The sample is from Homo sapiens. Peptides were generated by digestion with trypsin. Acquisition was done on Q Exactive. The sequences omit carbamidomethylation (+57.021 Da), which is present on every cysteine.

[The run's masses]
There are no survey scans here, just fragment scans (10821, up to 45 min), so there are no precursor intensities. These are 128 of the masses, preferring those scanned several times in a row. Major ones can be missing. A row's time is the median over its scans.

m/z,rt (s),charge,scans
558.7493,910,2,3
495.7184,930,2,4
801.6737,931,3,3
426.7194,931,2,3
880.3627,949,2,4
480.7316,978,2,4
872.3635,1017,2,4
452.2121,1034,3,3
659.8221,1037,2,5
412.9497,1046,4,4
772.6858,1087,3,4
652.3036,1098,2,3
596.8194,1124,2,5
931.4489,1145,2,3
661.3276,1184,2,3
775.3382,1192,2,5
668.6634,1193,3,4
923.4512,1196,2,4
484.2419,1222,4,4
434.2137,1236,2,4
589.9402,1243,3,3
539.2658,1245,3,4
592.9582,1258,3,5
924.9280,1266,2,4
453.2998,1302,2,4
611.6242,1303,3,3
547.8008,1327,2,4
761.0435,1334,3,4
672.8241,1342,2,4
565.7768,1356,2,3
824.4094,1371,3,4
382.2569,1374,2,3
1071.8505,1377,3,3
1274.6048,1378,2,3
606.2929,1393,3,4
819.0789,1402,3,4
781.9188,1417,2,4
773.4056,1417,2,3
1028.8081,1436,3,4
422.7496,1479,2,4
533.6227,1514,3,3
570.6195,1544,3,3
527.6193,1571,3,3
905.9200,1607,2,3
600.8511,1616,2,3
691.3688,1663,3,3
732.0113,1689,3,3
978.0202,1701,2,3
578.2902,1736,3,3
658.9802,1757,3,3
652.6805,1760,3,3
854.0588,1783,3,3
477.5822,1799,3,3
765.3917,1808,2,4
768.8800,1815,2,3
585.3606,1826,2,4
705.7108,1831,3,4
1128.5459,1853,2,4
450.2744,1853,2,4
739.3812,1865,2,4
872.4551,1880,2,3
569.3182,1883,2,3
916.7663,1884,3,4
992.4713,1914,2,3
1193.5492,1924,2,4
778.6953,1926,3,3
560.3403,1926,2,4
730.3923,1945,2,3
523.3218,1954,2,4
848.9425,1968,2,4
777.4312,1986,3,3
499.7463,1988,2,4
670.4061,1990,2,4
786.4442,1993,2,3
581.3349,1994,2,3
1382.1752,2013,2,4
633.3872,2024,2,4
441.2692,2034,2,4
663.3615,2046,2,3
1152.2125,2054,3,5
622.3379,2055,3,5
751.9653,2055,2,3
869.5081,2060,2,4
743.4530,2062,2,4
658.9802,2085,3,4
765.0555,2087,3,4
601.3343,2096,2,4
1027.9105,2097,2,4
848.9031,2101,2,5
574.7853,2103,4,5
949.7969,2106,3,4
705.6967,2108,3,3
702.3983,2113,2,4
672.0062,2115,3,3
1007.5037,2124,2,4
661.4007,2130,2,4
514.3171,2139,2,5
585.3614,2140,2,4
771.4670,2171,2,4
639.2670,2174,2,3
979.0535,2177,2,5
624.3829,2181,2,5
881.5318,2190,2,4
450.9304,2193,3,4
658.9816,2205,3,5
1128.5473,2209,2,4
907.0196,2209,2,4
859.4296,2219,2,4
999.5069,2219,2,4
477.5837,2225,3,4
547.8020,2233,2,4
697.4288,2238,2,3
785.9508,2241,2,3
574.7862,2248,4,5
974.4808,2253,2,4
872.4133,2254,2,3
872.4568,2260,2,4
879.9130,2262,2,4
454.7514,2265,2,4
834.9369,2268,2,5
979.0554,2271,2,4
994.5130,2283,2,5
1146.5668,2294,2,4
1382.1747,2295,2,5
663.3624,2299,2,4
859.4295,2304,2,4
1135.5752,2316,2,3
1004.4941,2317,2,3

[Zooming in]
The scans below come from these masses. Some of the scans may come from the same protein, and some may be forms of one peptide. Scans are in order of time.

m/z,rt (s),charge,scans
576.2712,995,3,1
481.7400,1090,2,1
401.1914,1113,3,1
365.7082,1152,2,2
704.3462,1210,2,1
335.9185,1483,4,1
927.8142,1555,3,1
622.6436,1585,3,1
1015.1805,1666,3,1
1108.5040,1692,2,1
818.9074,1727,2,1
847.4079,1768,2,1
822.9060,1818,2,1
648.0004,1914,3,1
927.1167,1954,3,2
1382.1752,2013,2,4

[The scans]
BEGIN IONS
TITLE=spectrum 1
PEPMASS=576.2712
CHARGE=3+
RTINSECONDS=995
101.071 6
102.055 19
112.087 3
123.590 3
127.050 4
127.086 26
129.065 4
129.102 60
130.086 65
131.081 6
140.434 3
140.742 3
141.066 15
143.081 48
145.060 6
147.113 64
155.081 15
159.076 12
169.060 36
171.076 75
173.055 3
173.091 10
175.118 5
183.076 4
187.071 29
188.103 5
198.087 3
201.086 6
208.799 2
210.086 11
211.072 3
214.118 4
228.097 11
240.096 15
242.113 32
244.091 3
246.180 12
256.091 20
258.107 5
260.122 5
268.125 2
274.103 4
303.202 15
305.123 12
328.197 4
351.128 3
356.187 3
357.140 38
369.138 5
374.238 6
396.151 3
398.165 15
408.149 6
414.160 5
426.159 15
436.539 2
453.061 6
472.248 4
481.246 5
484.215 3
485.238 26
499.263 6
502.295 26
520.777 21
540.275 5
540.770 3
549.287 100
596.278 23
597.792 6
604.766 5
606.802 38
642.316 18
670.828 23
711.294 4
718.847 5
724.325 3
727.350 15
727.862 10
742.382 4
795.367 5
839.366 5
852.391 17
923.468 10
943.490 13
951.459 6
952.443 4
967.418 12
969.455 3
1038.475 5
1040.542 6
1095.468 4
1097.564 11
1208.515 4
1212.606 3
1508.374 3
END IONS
What each peak is:
| m/z | ion |
|---|---|
| 147.113 | y1 +K |
| 246.180 | y2 +V |
| 303.202 | y3 +G |
| 374.238 | y4 +A |
| 502.295 | y6 +GA |
| 943.490 | y10 |
| 472.248 | y10++ |
| 1040.542 | y11 +P |
| 520.777 | y11++ |
| 1097.564 | y12 +G |
| 549.287 | y12++ |
| 1212.606 | y13 +D |
| 606.802 | y13++ |
| 642.316 | y14++ +A |
| 670.828 | y15++ +G |
| 727.350 | y16++ +P[Oxidation] |
| 485.238 | y16+++ |
| 187.071 | b2 +EG |
| 274.103 | b3 +S |
| 129.102 | y1-H2O |
| 130.086 | y1-NH3 |
| 540.275 | y12-H2O++ |
| 540.770 | y12-NH3++ |
| 597.792 | y13-H2O++ |
| 718.847 | y16-NH3++ |
| 169.060 | b2-H2O |
| 256.091 | b3-H2O |
| 369.138 | b4-H2O |
| 426.159 | b5-H2O |
| 102.055 | a1 |
| 159.076 | a2 |
| 101.071 | int GA-CO |
| 127.050 | int GS-H2O |
| 127.086 | int GP-CO |
| 129.065 | int GA |
| 143.081 | int AA |
| 145.060 | int GS |
| 155.081 | int GP |
| 171.076 | int P[Oxidation]G |
| 173.055 | int DG |
| 173.091 | int SP[Oxidation]-CO |
| 183.076 | int SP[Oxidation]-H2O |
| 201.086 | int SP[Oxidation] |
| 240.096 | int GSP[Oxidation]-H2O |
| 242.113 | int P[Oxidation]GA |
| 244.091 | int GAD |
| 258.107 | int GSP[Oxidation] |
| 357.140 | int P[Oxidation]GAD |
| 414.160 | int P[Oxidation]GADG |
| 596.278 | int PP[Oxidation]GRDG |
| 112.087 | R-NH3 immonium |
Peptide: EGSP[Oxidation]GADGPP[Oxidation]GRDGAAGVK
Assignment confidence: 0.75

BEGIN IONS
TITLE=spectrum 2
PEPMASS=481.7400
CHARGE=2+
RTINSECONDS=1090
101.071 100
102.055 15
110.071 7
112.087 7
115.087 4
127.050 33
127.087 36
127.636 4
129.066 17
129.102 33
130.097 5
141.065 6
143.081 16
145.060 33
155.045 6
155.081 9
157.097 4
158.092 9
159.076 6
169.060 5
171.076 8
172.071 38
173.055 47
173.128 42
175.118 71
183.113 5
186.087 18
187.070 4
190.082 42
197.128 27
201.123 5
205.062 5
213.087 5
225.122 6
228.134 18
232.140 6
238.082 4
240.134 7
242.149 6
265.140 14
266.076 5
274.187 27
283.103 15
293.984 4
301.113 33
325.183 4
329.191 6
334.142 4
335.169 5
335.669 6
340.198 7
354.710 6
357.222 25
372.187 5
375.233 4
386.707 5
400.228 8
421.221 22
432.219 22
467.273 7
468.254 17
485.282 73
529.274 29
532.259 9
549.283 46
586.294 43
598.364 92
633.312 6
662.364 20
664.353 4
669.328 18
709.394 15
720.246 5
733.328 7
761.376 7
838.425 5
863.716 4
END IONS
What each peak is:
| m/z | ion |
|---|---|
| 175.118 | y1 +R |
| 274.187 | y2 +V |
| 421.221 | y3 +M[Oxidation] |
| 549.283 | y4 +Q |
| 662.364 | y5 +L |
| 173.055 | b2 +DG |
| 301.113 | b3 +Q |
| 158.092 | y1-NH3 |
| 357.222 | y3-CH4SO |
| 485.282 | y4-CH4SO |
| 532.259 | y4-NH3 |
| 598.364 | y5-CH4SO |
| 155.045 | b2-H2O |
| 283.103 | b3-H2O |
| 145.060 | a2 |
| 101.071 | Q immonium |
| 112.087 | R-NH3 immonium |
Peptide: DGQLQM[Oxidation]VR
Assignment confidence: 0.99

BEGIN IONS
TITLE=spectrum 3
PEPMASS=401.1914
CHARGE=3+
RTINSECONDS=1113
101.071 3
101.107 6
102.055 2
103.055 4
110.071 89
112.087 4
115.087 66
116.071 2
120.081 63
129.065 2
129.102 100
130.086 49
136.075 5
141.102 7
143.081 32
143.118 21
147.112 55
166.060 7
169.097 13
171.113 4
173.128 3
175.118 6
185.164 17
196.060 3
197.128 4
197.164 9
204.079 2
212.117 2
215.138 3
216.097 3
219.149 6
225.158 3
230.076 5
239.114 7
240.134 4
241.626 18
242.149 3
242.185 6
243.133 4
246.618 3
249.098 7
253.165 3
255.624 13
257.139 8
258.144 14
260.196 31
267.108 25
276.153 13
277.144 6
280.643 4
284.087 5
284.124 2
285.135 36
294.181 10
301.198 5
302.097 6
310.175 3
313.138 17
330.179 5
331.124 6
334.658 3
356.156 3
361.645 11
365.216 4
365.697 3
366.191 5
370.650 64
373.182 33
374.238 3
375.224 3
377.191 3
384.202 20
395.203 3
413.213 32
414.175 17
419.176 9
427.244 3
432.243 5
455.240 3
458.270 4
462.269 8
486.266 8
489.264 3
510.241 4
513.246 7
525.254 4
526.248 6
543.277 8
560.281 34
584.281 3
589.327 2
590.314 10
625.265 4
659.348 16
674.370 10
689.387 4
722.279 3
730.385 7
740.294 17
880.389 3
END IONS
What each peak is:
| m/z | ion |
|---|---|
| 147.112 | y1 +K |
| 294.181 | y2 +F |
| 365.216 | y3 +A |
| 462.269 | y4 +P |
| 373.182 | b3 +RTD |
| 510.241 | b4 +H |
| 255.624 | b4++ |
| 625.265 | b5 +D |
| 313.138 | b5++ |
| 740.294 | b6 +D |
| 370.650 | b6++ |
| 419.176 | b7++ +P |
| 129.102 | y1-H2O |
| 130.086 | y1-NH3 |
| 356.156 | b3-NH3 |
| 246.618 | b4-H2O++ |
| 722.279 | b6-H2O |
| 361.645 | b6-H2O++ |
| 284.124 | int DPA |
| 101.107 | K immonium |
| 110.071 | H immonium |
| 112.087 | R-NH3 immonium |
| 120.081 | F immonium |
Peptide: RTDHDDPAFK
Assignment confidence: 0.99
Probable second peptide in the scan: AAVFHEK [z=2] - b2 143.081, b3 242.149, y2 276.153, y3 413.213, y4 560.281, y5 659.348, y6 730.385

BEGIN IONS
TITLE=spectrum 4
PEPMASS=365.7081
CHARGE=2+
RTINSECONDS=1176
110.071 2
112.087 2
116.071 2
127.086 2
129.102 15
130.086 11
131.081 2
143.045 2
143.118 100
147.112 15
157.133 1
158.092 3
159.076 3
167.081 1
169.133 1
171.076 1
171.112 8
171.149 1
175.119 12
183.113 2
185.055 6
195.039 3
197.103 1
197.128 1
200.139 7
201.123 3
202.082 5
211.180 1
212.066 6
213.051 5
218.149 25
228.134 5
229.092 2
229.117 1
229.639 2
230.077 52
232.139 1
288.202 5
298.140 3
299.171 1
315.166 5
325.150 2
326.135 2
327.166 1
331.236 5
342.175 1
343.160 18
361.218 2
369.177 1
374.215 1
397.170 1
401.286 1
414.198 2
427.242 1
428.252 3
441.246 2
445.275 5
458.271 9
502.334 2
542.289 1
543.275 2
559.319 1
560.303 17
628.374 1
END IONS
What each peak is:
| m/z | ion |
|---|---|
| 147.112 | y1 +K |
| 218.149 | y2 +A |
| 331.236 | y3 +L |
| 445.275 | y4 +N |
| 560.303 | y5 +N[Deamidated] |
| 171.112 | b2 +GL |
| 129.102 | y1-H2O |
| 130.086 | y1-NH3 |
| 200.139 | y2-H2O |
| 201.123 | y2-NH3 |
| 428.252 | y4-NH3 |
| 543.275 | y5-NH3 |
| 143.118 | a2 |
| 202.082 | int N[Deamidated]N-CO |
| 228.134 | int NL |
| 229.117 | int LN[Deamidated] |
| 230.077 | int N[Deamidated]N |
| 299.171 | int NLA |
| 343.160 | int LN[Deamidated]N |
| 414.198 | int N[Deamidated]NLA |
Peptide: GLN[Deamidated]NLAK
Assignment confidence: 0.98

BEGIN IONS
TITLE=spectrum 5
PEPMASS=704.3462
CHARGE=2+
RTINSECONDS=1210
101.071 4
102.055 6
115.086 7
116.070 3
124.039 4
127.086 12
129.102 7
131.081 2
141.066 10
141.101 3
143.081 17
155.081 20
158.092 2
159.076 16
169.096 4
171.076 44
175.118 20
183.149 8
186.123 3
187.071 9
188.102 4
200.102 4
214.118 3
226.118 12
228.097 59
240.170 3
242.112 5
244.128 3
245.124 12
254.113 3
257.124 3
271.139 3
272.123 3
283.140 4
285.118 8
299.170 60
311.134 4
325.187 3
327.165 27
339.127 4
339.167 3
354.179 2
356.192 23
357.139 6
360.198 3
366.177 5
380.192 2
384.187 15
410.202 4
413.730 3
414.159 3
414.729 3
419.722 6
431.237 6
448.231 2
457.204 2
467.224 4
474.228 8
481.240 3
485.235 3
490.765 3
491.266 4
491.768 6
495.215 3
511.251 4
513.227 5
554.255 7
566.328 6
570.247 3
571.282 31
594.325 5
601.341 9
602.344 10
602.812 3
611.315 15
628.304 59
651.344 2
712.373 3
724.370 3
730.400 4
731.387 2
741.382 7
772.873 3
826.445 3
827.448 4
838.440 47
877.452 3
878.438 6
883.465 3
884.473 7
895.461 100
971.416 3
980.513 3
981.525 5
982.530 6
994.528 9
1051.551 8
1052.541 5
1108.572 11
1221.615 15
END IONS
What each peak is:
| m/z | ion |
|---|---|
| 175.118 | y1 +R |
| 474.228 | y4 +P[Oxidation]GE |
| 571.282 | y5 +P |
| 628.304 | y6 +G |
| 741.382 | y7 +I |
| 838.440 | y8 +P |
| 419.722 | y8++ |
| 895.461 | y9 +G |
| 448.231 | y9++ |
| 994.528 | y10 +V |
| 1051.551 | y11 +G |
| 1108.572 | y12 +G |
| 1221.615 | y13 +P[Oxidation] |
| 611.315 | y13++ |
| 187.071 | b2 +GE |
| 357.139 | b4 +P[Oxidation]G |
| 414.159 | b5 +G |
| 513.227 | b6 +V |
| 570.247 | b7 +G |
| 158.092 | y1-NH3 |
| 457.204 | y4-NH3 |
| 554.255 | y5-NH3 |
| 724.370 | y7-NH3 |
| 877.452 | y9-H2O |
| 878.438 | y9-NH3 |
| 339.127 | b4-H2O |
| 495.215 | b6-H2O |
| 159.076 | a2 |
| 272.123 | a3 |
| 485.235 | a6 |
| 127.086 | int GP-CO |
| 143.081 | int P[Oxidation]G-CO |
| 155.081 | int GP |
| 171.076 | int P[Oxidation]G |
| 214.118 | int GGV |
| 228.097 | int P[Oxidation]GG |
| 271.139 | int GGVG |
| 325.187 | int GPIG |
| 327.165 | int P[Oxidation]GGV |
| 384.187 | int P[Oxidation]GGVG |
| 481.240 | int P[Oxidation]GGVGP |
| 102.055 | E immonium |
Peptide: GEP[Oxidation]GGVGPIGPP[Oxidation]GER
Assignment confidence: 0.75

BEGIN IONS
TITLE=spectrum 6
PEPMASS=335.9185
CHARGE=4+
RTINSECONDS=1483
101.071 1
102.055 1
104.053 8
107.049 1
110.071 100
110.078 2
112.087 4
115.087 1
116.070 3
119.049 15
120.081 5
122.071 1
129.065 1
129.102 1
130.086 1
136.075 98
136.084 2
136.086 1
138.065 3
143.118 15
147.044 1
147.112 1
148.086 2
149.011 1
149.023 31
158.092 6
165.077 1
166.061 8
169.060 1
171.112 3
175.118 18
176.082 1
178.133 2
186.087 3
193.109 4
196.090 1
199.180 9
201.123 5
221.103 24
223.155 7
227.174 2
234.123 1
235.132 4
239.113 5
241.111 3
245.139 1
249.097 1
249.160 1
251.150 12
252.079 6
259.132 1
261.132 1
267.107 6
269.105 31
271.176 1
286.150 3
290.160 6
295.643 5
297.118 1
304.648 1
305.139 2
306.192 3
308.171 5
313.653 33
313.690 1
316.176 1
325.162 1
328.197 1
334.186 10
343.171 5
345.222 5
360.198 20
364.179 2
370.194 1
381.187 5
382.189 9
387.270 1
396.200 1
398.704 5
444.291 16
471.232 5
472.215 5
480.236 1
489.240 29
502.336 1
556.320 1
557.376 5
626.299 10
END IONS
What each peak is:
| m/z | ion |
|---|---|
| 175.118 | y1 +R |
| 360.198 | y3 +GQ |
| 489.240 | y4 +E |
| 626.299 | y5 +H |
| 313.653 | y5++ |
| 370.194 | y6++ +L |
| 398.704 | y7++ +G |
| 480.236 | y8++ +Y |
| 269.105 | b2 +MH |
| 382.189 | b3 +L |
| 158.092 | y1-NH3 |
| 286.150 | y2-NH3 |
| 343.171 | y3-NH3 |
| 471.232 | y4-H2O |
| 472.215 | y4-NH3 |
| 304.648 | y5-H2O++ |
| 305.139 | y5-NH3++ |
| 364.179 | b3-H2O |
| 241.111 | a2 |
| 143.118 | int GL-CO |
| 171.112 | int GL |
| 186.087 | int GQ |
| 223.155 | int HL-CO |
| 239.113 | int HE-CO |
| 249.097 | int HE-H2O |
| 251.150 | int HL |
| 267.107 | int HE |
| 308.171 | int GLH |
| 101.071 | Q immonium |
| 102.055 | E immonium |
| 104.053 | M immonium |
| 110.071 | H immonium |
| 112.087 | R-NH3 immonium |
| 136.075 | Y immonium |
Peptide: MHLYGLHEGQR
Assignment confidence: 0.99

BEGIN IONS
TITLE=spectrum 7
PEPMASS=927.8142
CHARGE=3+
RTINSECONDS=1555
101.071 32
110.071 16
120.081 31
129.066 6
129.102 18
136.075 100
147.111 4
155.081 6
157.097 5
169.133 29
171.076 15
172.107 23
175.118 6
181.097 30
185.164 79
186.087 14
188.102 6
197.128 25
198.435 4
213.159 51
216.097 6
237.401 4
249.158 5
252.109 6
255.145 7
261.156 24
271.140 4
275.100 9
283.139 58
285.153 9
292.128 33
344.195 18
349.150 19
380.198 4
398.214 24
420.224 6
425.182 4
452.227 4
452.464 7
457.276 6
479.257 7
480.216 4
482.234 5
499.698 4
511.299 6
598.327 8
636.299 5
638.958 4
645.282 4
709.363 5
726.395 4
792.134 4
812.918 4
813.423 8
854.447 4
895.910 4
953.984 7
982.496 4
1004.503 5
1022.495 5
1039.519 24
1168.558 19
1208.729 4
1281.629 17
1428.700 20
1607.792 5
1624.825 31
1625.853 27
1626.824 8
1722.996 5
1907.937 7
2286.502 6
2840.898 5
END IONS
What each peak is:
| m/z | ion |
|---|---|
| 147.111 | y1 +K |
| 261.156 | y2 +N |
| 398.214 | y3 +H |
| 511.299 | y4 +L |
| 598.327 | y5 +S |
| 726.395 | y6 +Q |
| 854.447 | y7 +Q |
| 982.496 | y8 +Q |
| 1039.519 | y9 +G |
| 1168.558 | y10 +E |
| 1281.629 | y11 +L |
| 1428.700 | y12 +F |
| 1624.825 | y14 +PV |
| 812.918 | y14++ |
| 953.984 | y17++ +PGQ |
| 1004.503 | y18++ +T |
| 213.159 | b2 +VI |
| 129.102 | y1-H2O |
| 380.198 | y3-H2O |
| 709.363 | y6-NH3 |
| 1022.495 | y9-NH3 |
| 1607.792 | y14-NH3 |
| 185.164 | a2 |
| 155.081 | int PG |
| 157.097 | int GV |
| 169.133 | int PV-CO |
| 186.087 | int QG |
| 188.102 | int NT-CO |
| 197.128 | int PV |
| 216.097 | int NT |
| 252.109 | int HN |
| 271.140 | int GVN |
| 283.139 | int PGQ |
| 285.153 | int QGV |
| 292.128 | int YQ |
| 344.195 | int PVF |
| 349.150 | int YQG |
| 457.276 | int PVFL |
| 479.257 | int PGQPV |
| 101.071 | Q immonium |
| 110.071 | H immonium |
| 120.081 | F immonium |
| 136.075 | Y immonium |
Peptide: VIYQGVNTPGQPVFLEGQQQSLHNK
Assignment confidence: 0.99

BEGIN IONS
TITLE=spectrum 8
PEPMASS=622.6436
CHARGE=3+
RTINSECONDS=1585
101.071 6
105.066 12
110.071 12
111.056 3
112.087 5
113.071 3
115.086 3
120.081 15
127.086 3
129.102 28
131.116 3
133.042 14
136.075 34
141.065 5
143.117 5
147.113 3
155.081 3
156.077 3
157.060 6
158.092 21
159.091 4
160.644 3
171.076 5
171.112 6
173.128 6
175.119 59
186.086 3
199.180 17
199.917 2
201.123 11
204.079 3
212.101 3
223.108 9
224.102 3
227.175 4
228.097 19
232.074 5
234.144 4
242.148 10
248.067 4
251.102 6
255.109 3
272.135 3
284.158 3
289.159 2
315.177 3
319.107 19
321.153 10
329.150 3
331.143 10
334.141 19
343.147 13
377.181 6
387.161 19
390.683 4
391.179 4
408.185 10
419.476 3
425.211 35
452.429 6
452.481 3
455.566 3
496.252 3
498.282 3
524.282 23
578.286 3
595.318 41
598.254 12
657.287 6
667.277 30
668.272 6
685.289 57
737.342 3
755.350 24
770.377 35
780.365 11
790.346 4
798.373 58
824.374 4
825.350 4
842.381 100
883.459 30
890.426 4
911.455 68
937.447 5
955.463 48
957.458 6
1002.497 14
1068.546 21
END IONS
What each peak is:
| m/z | ion |
|---|---|
| 175.119 | y1 +R |
| 425.211 | y3 +SY |
| 524.282 | y4 +V |
| 595.318 | y5 +A |
| 755.350 | y6 +C |
| 842.381 | y7 +S |
| 955.463 | y8 +I |
| 1068.546 | y9 +L |
| 272.135 | b2 +DR |
| 387.161 | b3 +D |
| 598.254 | b5 +PN |
| 685.289 | b6 +S |
| 343.147 | b6++ |
| 798.373 | b7 +L |
| 911.455 | b8 +L |
| 158.092 | y1-NH3 |
| 321.153 | y2-NH3 |
| 408.185 | y3-NH3 |
| 578.286 | y5-NH3 |
| 289.159 | y5-H2O++ |
| 737.342 | y6-H2O |
| 824.374 | y7-H2O |
| 825.350 | y7-NH3 |
| 937.447 | y8-H2O |
| 255.109 | b2-NH3 |
| 667.277 | b6-H2O |
| 334.141 | b6-H2O++ |
| 780.365 | b7-H2O |
| 390.683 | b7-H2O++ |
| 391.179 | b7-NH3++ |
| 770.377 | a7 |
| 883.459 | a8 |
| 143.117 | int AV-CO |
| 171.112 | int AV |
| 173.128 | int SL-CO |
| 199.180 | int LL-CO |
| 201.123 | int SL |
| 204.079 | int CA-CO |
| 212.101 | int PN |
| 223.108 | int SY-CO |
| 227.175 | int LL |
| 232.074 | int CA |
| 248.067 | int SC |
| 251.102 | int SY |
| 319.107 | int SCA |
| 331.143 | int CAV |
| 112.087 | R-NH3 immonium |
| 133.042 | C(cam) immonium |
| 136.075 | Y immonium |
Peptide: DRDPNSLLISCAVSYR
Assignment confidence: 0.99

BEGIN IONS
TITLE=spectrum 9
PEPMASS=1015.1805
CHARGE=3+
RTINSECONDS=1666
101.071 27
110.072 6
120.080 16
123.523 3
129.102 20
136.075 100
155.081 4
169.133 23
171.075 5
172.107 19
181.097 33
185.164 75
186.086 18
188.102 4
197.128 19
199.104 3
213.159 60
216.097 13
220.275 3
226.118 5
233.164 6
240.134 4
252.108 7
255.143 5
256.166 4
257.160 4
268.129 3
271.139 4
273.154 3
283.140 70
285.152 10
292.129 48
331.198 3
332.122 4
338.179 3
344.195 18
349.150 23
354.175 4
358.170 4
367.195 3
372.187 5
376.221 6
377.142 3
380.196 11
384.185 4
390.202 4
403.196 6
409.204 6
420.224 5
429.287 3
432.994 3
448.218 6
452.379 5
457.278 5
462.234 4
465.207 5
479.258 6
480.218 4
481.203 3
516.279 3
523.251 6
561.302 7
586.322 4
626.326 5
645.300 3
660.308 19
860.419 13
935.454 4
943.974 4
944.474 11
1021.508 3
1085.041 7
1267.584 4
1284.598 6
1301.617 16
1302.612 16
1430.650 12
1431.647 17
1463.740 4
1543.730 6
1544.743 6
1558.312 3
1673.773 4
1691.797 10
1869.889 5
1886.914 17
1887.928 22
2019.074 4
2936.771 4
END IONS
Against scan 7, the neutral mass is about 262.10 Da heavier. Recurring here: scan 7's b2. Shifted by that mass: that scan's y1 to 409.204 (y3 here), y2 to 523.251 (y4 here), y3 to 660.308 (y5 here), y5 to 860.419 (y7 here), y9 to 1301.617 (y11 here).
What each peak is:
| m/z | ion |
|---|---|
| 409.204 | y3 +KDF |
| 523.251 | y4 +N |
| 660.308 | y5 +H |
| 860.419 | y7 +SL |
| 1301.617 | y11 |
| 1430.650 | y12 +E |
| 1543.730 | y13 +L |
| 1886.914 | y16 +PVF |
| 943.974 | y16++ |
| 1085.041 | y19++ +PGQ |
| 213.159 | b2 +VI |
| 376.221 | b3 +Y |
| 561.302 | b5 +QG |
| 1284.598 | y11-NH3 |
| 1673.773 | y14-NH3 |
| 1869.889 | y16-NH3 |
| 935.454 | y16-NH3++ |
| 1463.740 | y26-H2O++ |
| 185.164 | a2 |
| 271.139 | int GVN |
| 283.140 | int PGQ |
| 285.152 | int QGV |
| 338.179 | int SLH |
| 344.195 | int PVF |
| 349.150 | int YQG |
| 358.170 | int NKD |
| 372.187 | int GVNT |
| 384.185 | int TPGQ |
| 390.202 | int FLE |
| 448.218 | int YQGV |
| 457.278 | int PVFL |
| 462.234 | int IYQG |
| 479.258 | int PGQPV |
| 586.322 | int PVFLE |
| 626.326 | int PGQPVF |
| 101.071 | Q immonium |
| 110.072 | H immonium |
| 120.080 | F immonium |
| 136.075 | Y immonium |
| 1302.612 | y11 iso1 |
| 1431.647 | y12 iso1 |
| 1544.743 | y13 iso1 |
| 1887.928 | y16 iso1 |
Peptide: VIYQGVNTPGQPVFLEGQQQSLHNKDF
Assignment confidence: 0.90

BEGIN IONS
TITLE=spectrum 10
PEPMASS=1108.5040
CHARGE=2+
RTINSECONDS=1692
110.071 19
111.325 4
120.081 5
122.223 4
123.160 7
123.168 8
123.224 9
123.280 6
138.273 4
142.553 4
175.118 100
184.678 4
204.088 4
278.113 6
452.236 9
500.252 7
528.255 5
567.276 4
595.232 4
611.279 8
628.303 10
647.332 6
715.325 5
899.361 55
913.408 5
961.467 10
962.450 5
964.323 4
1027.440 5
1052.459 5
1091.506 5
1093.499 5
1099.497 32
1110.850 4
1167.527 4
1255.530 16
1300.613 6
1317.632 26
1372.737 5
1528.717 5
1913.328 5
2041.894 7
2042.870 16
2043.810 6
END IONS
What each peak is:
| m/z | ion |
|---|---|
| 175.118 | y1 +R |
| 628.303 | y6 |
| 715.325 | y7 +S |
| 961.467 | y9 +VF |
| 1317.632 | y12 +QVE |
| 913.408 | y16++ |
| 278.113 | b3 +YGG |
| 528.255 | b5 +LH |
| 899.361 | b8 +FSD[Cation:Na] |
| 1255.530 | b11 +QVE |
| 2041.894 | b19 |
| 611.279 | y6-NH3 |
| 1300.613 | y12-NH3 |
| 1099.497 | p-H2O++ |
| 110.071 | H immonium |
| 120.081 | F immonium |
Peptide: YGGLHFSDQVEVFSPPGSDR + a sodium ion in place of a proton (+21.982 Da) (site open)
Assignment confidence: 0.40

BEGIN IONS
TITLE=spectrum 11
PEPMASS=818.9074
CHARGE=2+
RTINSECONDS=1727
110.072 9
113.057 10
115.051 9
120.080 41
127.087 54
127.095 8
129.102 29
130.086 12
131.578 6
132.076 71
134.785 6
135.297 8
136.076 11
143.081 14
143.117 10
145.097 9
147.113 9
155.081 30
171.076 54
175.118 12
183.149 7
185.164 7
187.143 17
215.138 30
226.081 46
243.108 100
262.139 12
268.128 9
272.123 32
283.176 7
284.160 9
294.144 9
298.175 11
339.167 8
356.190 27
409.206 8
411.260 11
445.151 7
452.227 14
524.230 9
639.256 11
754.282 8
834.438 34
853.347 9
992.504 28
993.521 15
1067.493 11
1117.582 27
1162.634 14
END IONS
What each peak is:
| m/z | ion |
|---|---|
| 147.113 | y1 +K |
| 262.139 | y2 +D |
| 409.206 | y3 +F |
| 524.230 | y4 +D |
| 639.256 | y5 +D |
| 754.282 | y6 +D |
| 853.347 | y7 +V |
| 1067.493 | y9 +TL |
| 243.108 | b2 +NQ |
| 356.190 | b3 +I |
| 129.102 | y1-H2O |
| 130.086 | y1-NH3 |
| 226.081 | b2-NH3 |
| 339.167 | b3-NH3 |
| 445.151 | int VDDD |
| 120.080 | F immonium |
Peptide: NQITLTLVDDDFDK
Assignment confidence: 0.99

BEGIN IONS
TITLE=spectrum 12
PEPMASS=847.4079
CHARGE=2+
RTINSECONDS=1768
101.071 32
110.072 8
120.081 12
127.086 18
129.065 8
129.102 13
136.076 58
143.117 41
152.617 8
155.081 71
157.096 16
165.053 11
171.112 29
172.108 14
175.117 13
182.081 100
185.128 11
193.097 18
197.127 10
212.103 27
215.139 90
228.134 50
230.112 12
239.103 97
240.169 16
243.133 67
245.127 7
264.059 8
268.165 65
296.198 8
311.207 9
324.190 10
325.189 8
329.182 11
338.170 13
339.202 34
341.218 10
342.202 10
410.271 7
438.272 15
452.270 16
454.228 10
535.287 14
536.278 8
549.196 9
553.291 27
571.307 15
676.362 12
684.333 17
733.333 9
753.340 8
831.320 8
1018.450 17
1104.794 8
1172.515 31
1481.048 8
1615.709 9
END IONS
What each peak is: no assignments
Peptide: not identified

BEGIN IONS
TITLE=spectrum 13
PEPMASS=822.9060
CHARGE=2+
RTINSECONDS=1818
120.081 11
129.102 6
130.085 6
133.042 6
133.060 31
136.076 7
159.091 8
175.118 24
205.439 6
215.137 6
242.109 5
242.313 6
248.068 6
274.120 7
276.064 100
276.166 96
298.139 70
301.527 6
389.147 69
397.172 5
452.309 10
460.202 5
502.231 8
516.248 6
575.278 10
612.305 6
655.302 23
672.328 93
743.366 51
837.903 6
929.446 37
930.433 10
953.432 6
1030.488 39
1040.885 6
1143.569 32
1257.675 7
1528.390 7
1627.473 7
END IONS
What each peak is:
| m/z | ion |
|---|---|
| 175.118 | y1 +R |
| 276.166 | y2 +T |
| 575.278 | y5 +PSD |
| 672.328 | y6 +P |
| 743.366 | y7 +A |
| 929.446 | y8 +W |
| 1030.488 | y9 +T |
| 1143.569 | y10 +L |
| 276.064 | b2 +DC |
| 389.147 | b3 +L |
| 502.231 | b4 +I |
| 655.302 | y6-NH3 |
| 248.068 | a2 |
| 215.137 | int LT |
| 274.120 | int CL |
| 397.172 | int PPSD |
| 133.042 | C(cam) immonium |
| 159.091 | W immonium |
Peptide: DCLILTWAPPSDTR
Assignment confidence: 0.99

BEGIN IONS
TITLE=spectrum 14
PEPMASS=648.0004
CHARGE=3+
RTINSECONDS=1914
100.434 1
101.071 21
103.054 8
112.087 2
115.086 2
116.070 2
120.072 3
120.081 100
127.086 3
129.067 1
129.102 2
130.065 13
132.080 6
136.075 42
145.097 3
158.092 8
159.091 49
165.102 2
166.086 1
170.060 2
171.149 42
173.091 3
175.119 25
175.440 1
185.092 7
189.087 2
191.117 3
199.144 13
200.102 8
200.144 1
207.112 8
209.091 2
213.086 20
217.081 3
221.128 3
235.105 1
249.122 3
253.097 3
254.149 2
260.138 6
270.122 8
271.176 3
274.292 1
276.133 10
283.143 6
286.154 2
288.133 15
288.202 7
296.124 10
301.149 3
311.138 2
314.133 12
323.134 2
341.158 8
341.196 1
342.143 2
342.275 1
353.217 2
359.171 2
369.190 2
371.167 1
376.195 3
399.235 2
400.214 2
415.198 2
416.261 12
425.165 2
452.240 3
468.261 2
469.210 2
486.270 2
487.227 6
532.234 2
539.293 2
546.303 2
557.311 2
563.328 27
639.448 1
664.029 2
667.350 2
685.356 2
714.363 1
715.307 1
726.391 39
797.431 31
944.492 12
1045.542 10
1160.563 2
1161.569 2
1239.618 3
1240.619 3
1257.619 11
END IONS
What each peak is:
| m/z | ion |
|---|---|
| 175.119 | y1 +R |
| 288.202 | y2 +L |
| 416.261 | y3 +Q |
| 563.328 | y4 +F |
| 726.391 | y5 +Y |
| 797.431 | y6 +A |
| 944.492 | y7 +F |
| 1045.542 | y8 +T |
| 1160.563 | y9 +D |
| 1257.619 | y10 +P |
| 199.144 | b2 +VV |
| 486.270 | b4 +WT |
| 557.311 | b5 +A |
| 158.092 | y1-NH3 |
| 271.176 | y2-NH3 |
| 399.235 | y3-NH3 |
| 546.303 | y4-NH3 |
| 1239.618 | y10-H2O |
| 468.261 | b4-H2O |
| 539.293 | b5-H2O |
| 667.350 | b6-H2O |
| 171.149 | a2 |
| 145.097 | int TA-CO |
| 173.091 | int TA |
| 185.092 | int PD-CO |
| 189.087 | int DT-CO |
| 200.102 | int AQ |
| 207.112 | int AY-CO |
| 213.086 | int PD |
| 217.081 | int DT |
| 221.128 | int TF-CO |
| 235.105 | int AY |
| 249.122 | int TF |
| 260.138 | int WT-CO |
| 270.122 | int WT-H2O |
| 276.133 | int FQ |
| 283.143 | int YF-CO |
| 286.154 | int VW |
| 288.133 | int WT |
| 296.124 | int PDT-H2O |
| 301.149 | int TAQ |
| 311.138 | int YF |
| 314.133 | int PDT |
| 341.158 | int WTA-H2O |
| 359.171 | int WTA |
| 487.227 | int WTAQ |
| 101.071 | Q immonium |
| 112.087 | R-NH3 immonium |
| 120.081 | F immonium |
| 136.075 | Y immonium |
| 159.091 | W immonium |
| 1161.569 | y9 iso1 |
| 1240.619 | y10-H2O iso1 |
Peptide: VVWTAQPDTFAYFQLR
Assignment confidence: 0.99

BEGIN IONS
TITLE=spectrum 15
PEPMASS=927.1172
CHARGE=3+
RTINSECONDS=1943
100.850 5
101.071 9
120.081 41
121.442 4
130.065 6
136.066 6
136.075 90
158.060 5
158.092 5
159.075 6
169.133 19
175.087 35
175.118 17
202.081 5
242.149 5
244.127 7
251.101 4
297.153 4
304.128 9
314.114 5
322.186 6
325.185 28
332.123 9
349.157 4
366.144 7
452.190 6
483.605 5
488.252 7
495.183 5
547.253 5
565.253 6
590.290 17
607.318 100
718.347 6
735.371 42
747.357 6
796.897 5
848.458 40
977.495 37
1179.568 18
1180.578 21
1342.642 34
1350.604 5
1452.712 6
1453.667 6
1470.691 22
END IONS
What each peak is:
| m/z | ion |
|---|---|
| 175.118 | y1 +R |
| 322.186 | y2 +F |
| 607.318 | y5 +PST |
| 735.371 | y6 +Q |
| 848.458 | y7 +I |
| 977.495 | y8 +E |
| 1179.568 | y9 +W[Oxidation] |
| 590.290 | y9++ |
| 1342.642 | y10 +Y |
| 1470.691 | y11 +Q |
| 159.075 | b2 +AS |
| 565.253 | b6 |
| 158.092 | y1-NH3 |
| 718.347 | y6-NH3 |
| 1453.667 | y11-NH3 |
| 304.128 | b3-H2O |
| 547.253 | b6-H2O |
| 747.357 | b8-H2O |
| 202.081 | int SN |
| 242.149 | int IQ |
| 244.127 | int SGV |
| 251.101 | int SY |
| 314.114 | int W[Oxidation]E-H2O |
| 325.185 | int PVQ |
| 332.123 | int W[Oxidation]E |
| 366.144 | int YW[Oxidation] |
| 495.183 | int YW[Oxidation]E |
| 101.071 | Q immonium |
| 120.081 | F immonium |
| 136.075 | Y immonium |
| 1180.578 | y9 iso1 |
Peptide: ASYSGVSLFSNPVQYW[Oxidation]EIQPSTFR
Assignment confidence: 0.40

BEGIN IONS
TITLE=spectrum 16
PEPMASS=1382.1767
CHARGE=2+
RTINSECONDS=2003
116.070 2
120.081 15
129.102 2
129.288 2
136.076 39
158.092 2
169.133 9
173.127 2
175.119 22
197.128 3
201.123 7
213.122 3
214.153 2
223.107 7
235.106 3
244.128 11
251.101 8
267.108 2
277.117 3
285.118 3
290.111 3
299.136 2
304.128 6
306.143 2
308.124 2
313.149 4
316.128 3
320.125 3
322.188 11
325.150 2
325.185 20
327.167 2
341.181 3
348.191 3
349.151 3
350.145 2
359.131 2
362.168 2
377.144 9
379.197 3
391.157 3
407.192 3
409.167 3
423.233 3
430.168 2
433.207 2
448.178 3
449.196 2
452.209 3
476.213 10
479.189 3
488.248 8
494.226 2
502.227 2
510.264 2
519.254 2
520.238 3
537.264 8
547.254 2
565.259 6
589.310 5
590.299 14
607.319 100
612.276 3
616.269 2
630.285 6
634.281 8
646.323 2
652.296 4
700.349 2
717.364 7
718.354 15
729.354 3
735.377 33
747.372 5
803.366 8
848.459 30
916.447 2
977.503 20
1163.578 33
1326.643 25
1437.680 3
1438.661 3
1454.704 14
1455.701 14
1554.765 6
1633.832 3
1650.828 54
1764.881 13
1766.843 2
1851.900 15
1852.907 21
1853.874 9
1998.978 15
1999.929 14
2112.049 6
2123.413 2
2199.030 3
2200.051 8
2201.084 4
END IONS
What each peak is:
| m/z | ion |
|---|---|
| 175.119 | y1 +R |
| 322.188 | y2 +F |
| 423.233 | y3 +T |
| 510.264 | y4 +S |
| 607.319 | y5 +P |
| 735.377 | y6 +Q |
| 848.459 | y7 +I |
| 977.503 | y8 +E |
| 1163.578 | y9 +W |
| 1326.643 | y10 +Y |
| 1454.704 | y11 +Q |
| 1650.828 | y13 +PV |
| 1764.881 | y14 +N |
| 1851.900 | y15 +S |
| 1998.978 | y16 +F |
| 2112.049 | y17 +L |
| 409.167 | b4 |
| 565.259 | b6 +GV |
| 652.296 | b7 +S |
| 1437.680 | b14 |
| 158.092 | y1-NH3 |
| 589.310 | y5-H2O |
| 590.299 | y5-NH3 |
| 717.364 | y6-H2O |
| 718.354 | y6-NH3 |
| 304.128 | b3-H2O |
| 391.157 | b4-H2O |
| 448.178 | b5-H2O |
| 547.254 | b6-H2O |
| 634.281 | b7-H2O |
| 747.372 | b8-H2O |
| 537.264 | a6 |
| 169.133 | int PV-CO |
| 173.127 | int SL-CO |
| 197.128 | int PV |
| 201.123 | int SL |
| 223.107 | int SY-CO |
| 235.106 | int FS |
| 244.128 | int SGV |
| 251.101 | int SY |
| 290.111 | int YSG-H2O |
| 299.136 | int SNP |
| 308.124 | int YSG |
| 313.149 | int QPS |
| 316.128 | int WE |
| 325.185 | int PVQ |
| 348.191 | int SLF |
| 349.151 | int FSN |
| 407.192 | int YSGV |
| 433.207 | int PSTF |
| 479.189 | int YWE |
| 488.248 | int PVQY |
| 803.366 | int PVQYWE |
| 120.081 | F immonium |
| 136.076 | Y immonium |
| 1455.701 | y11 iso1 |
| 1852.907 | y15 iso1 |
Peptide: ASYSGVSLFSNPVQYWEIQPSTFR
Assignment confidence: 0.99

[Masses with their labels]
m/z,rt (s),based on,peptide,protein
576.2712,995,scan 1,EGSP[Oxidation]GADGPP[Oxidation]GRDGAAGVK (uncertain),"COL2A1, if the peptide is right"
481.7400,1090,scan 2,DGQLQM[Oxidation]VR,TNXB
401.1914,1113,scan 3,RTDHDDPAFK,CILP2
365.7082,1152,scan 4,GLN[Deamidated]NLAK,DCN
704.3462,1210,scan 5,GEP[Oxidation]GGVGPIGPP[Oxidation]GER (uncertain),"COL2A1, if the peptide is right"
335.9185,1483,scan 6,MHLYGLHEGQR,TNXB
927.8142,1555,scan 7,VIYQGVNTPGQPVFLEGQQQSLHNK,MYBPC1 (or a close relative)
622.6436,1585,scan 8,DRDPNSLLISCAVSYR,TNXB
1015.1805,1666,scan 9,VIYQGVNTPGQPVFLEGQQQSLHNKDF,MYBPC1 (or a close relative)
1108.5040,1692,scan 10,"YGGLHFSDQVEVFSPPGSDR plus a sodium ion in place of a proton (+21.982 Da), site not determined (only a guess)","COL6A2, if the peptide is right"
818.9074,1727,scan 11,NQITLTLVDDDFDK,MYOM3
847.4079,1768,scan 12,not assigned,-
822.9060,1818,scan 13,DCLILTWAPPSDTR,MYOM3
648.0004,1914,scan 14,VVWTAQPDTFAYFQLR,TNXB
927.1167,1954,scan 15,ASYSGVSLFSNPVQYW[Oxidation]EIQPSTFR (only a guess),"DCN, if the peptide is right"
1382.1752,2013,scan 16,ASYSGVSLFSNPVQYWEIQPSTFR,DCN

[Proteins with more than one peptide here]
- Scans 2, 6, 8 and 14: 4 peptides of Tenascin-X (TNXB, P22105). These scans cover residues 979-994, 1438-1448, 1919-1926 and 4172-4187 of its 4244 residues.
- Scans 4 and 16: 2 peptides of Decorin (DCN, P07585). These scans cover residues 243-249 and 322-345 of its 359 residues. Scan 15 may belong here too.
- Scans 7 and 9: 2 peptides of Isoform 4 of Myosin-binding protein C, slow-type (MYBPC1, Q00872-4). These scans cover residues 1145-1171 of its 1171 residues. Each could also come from a close relative.
- Scans 11 and 13: 2 peptides of Myomesin-3 (MYOM3, Q5VTT5). These scans cover residues 387-400 and 1089-1102 of its 1437 residues.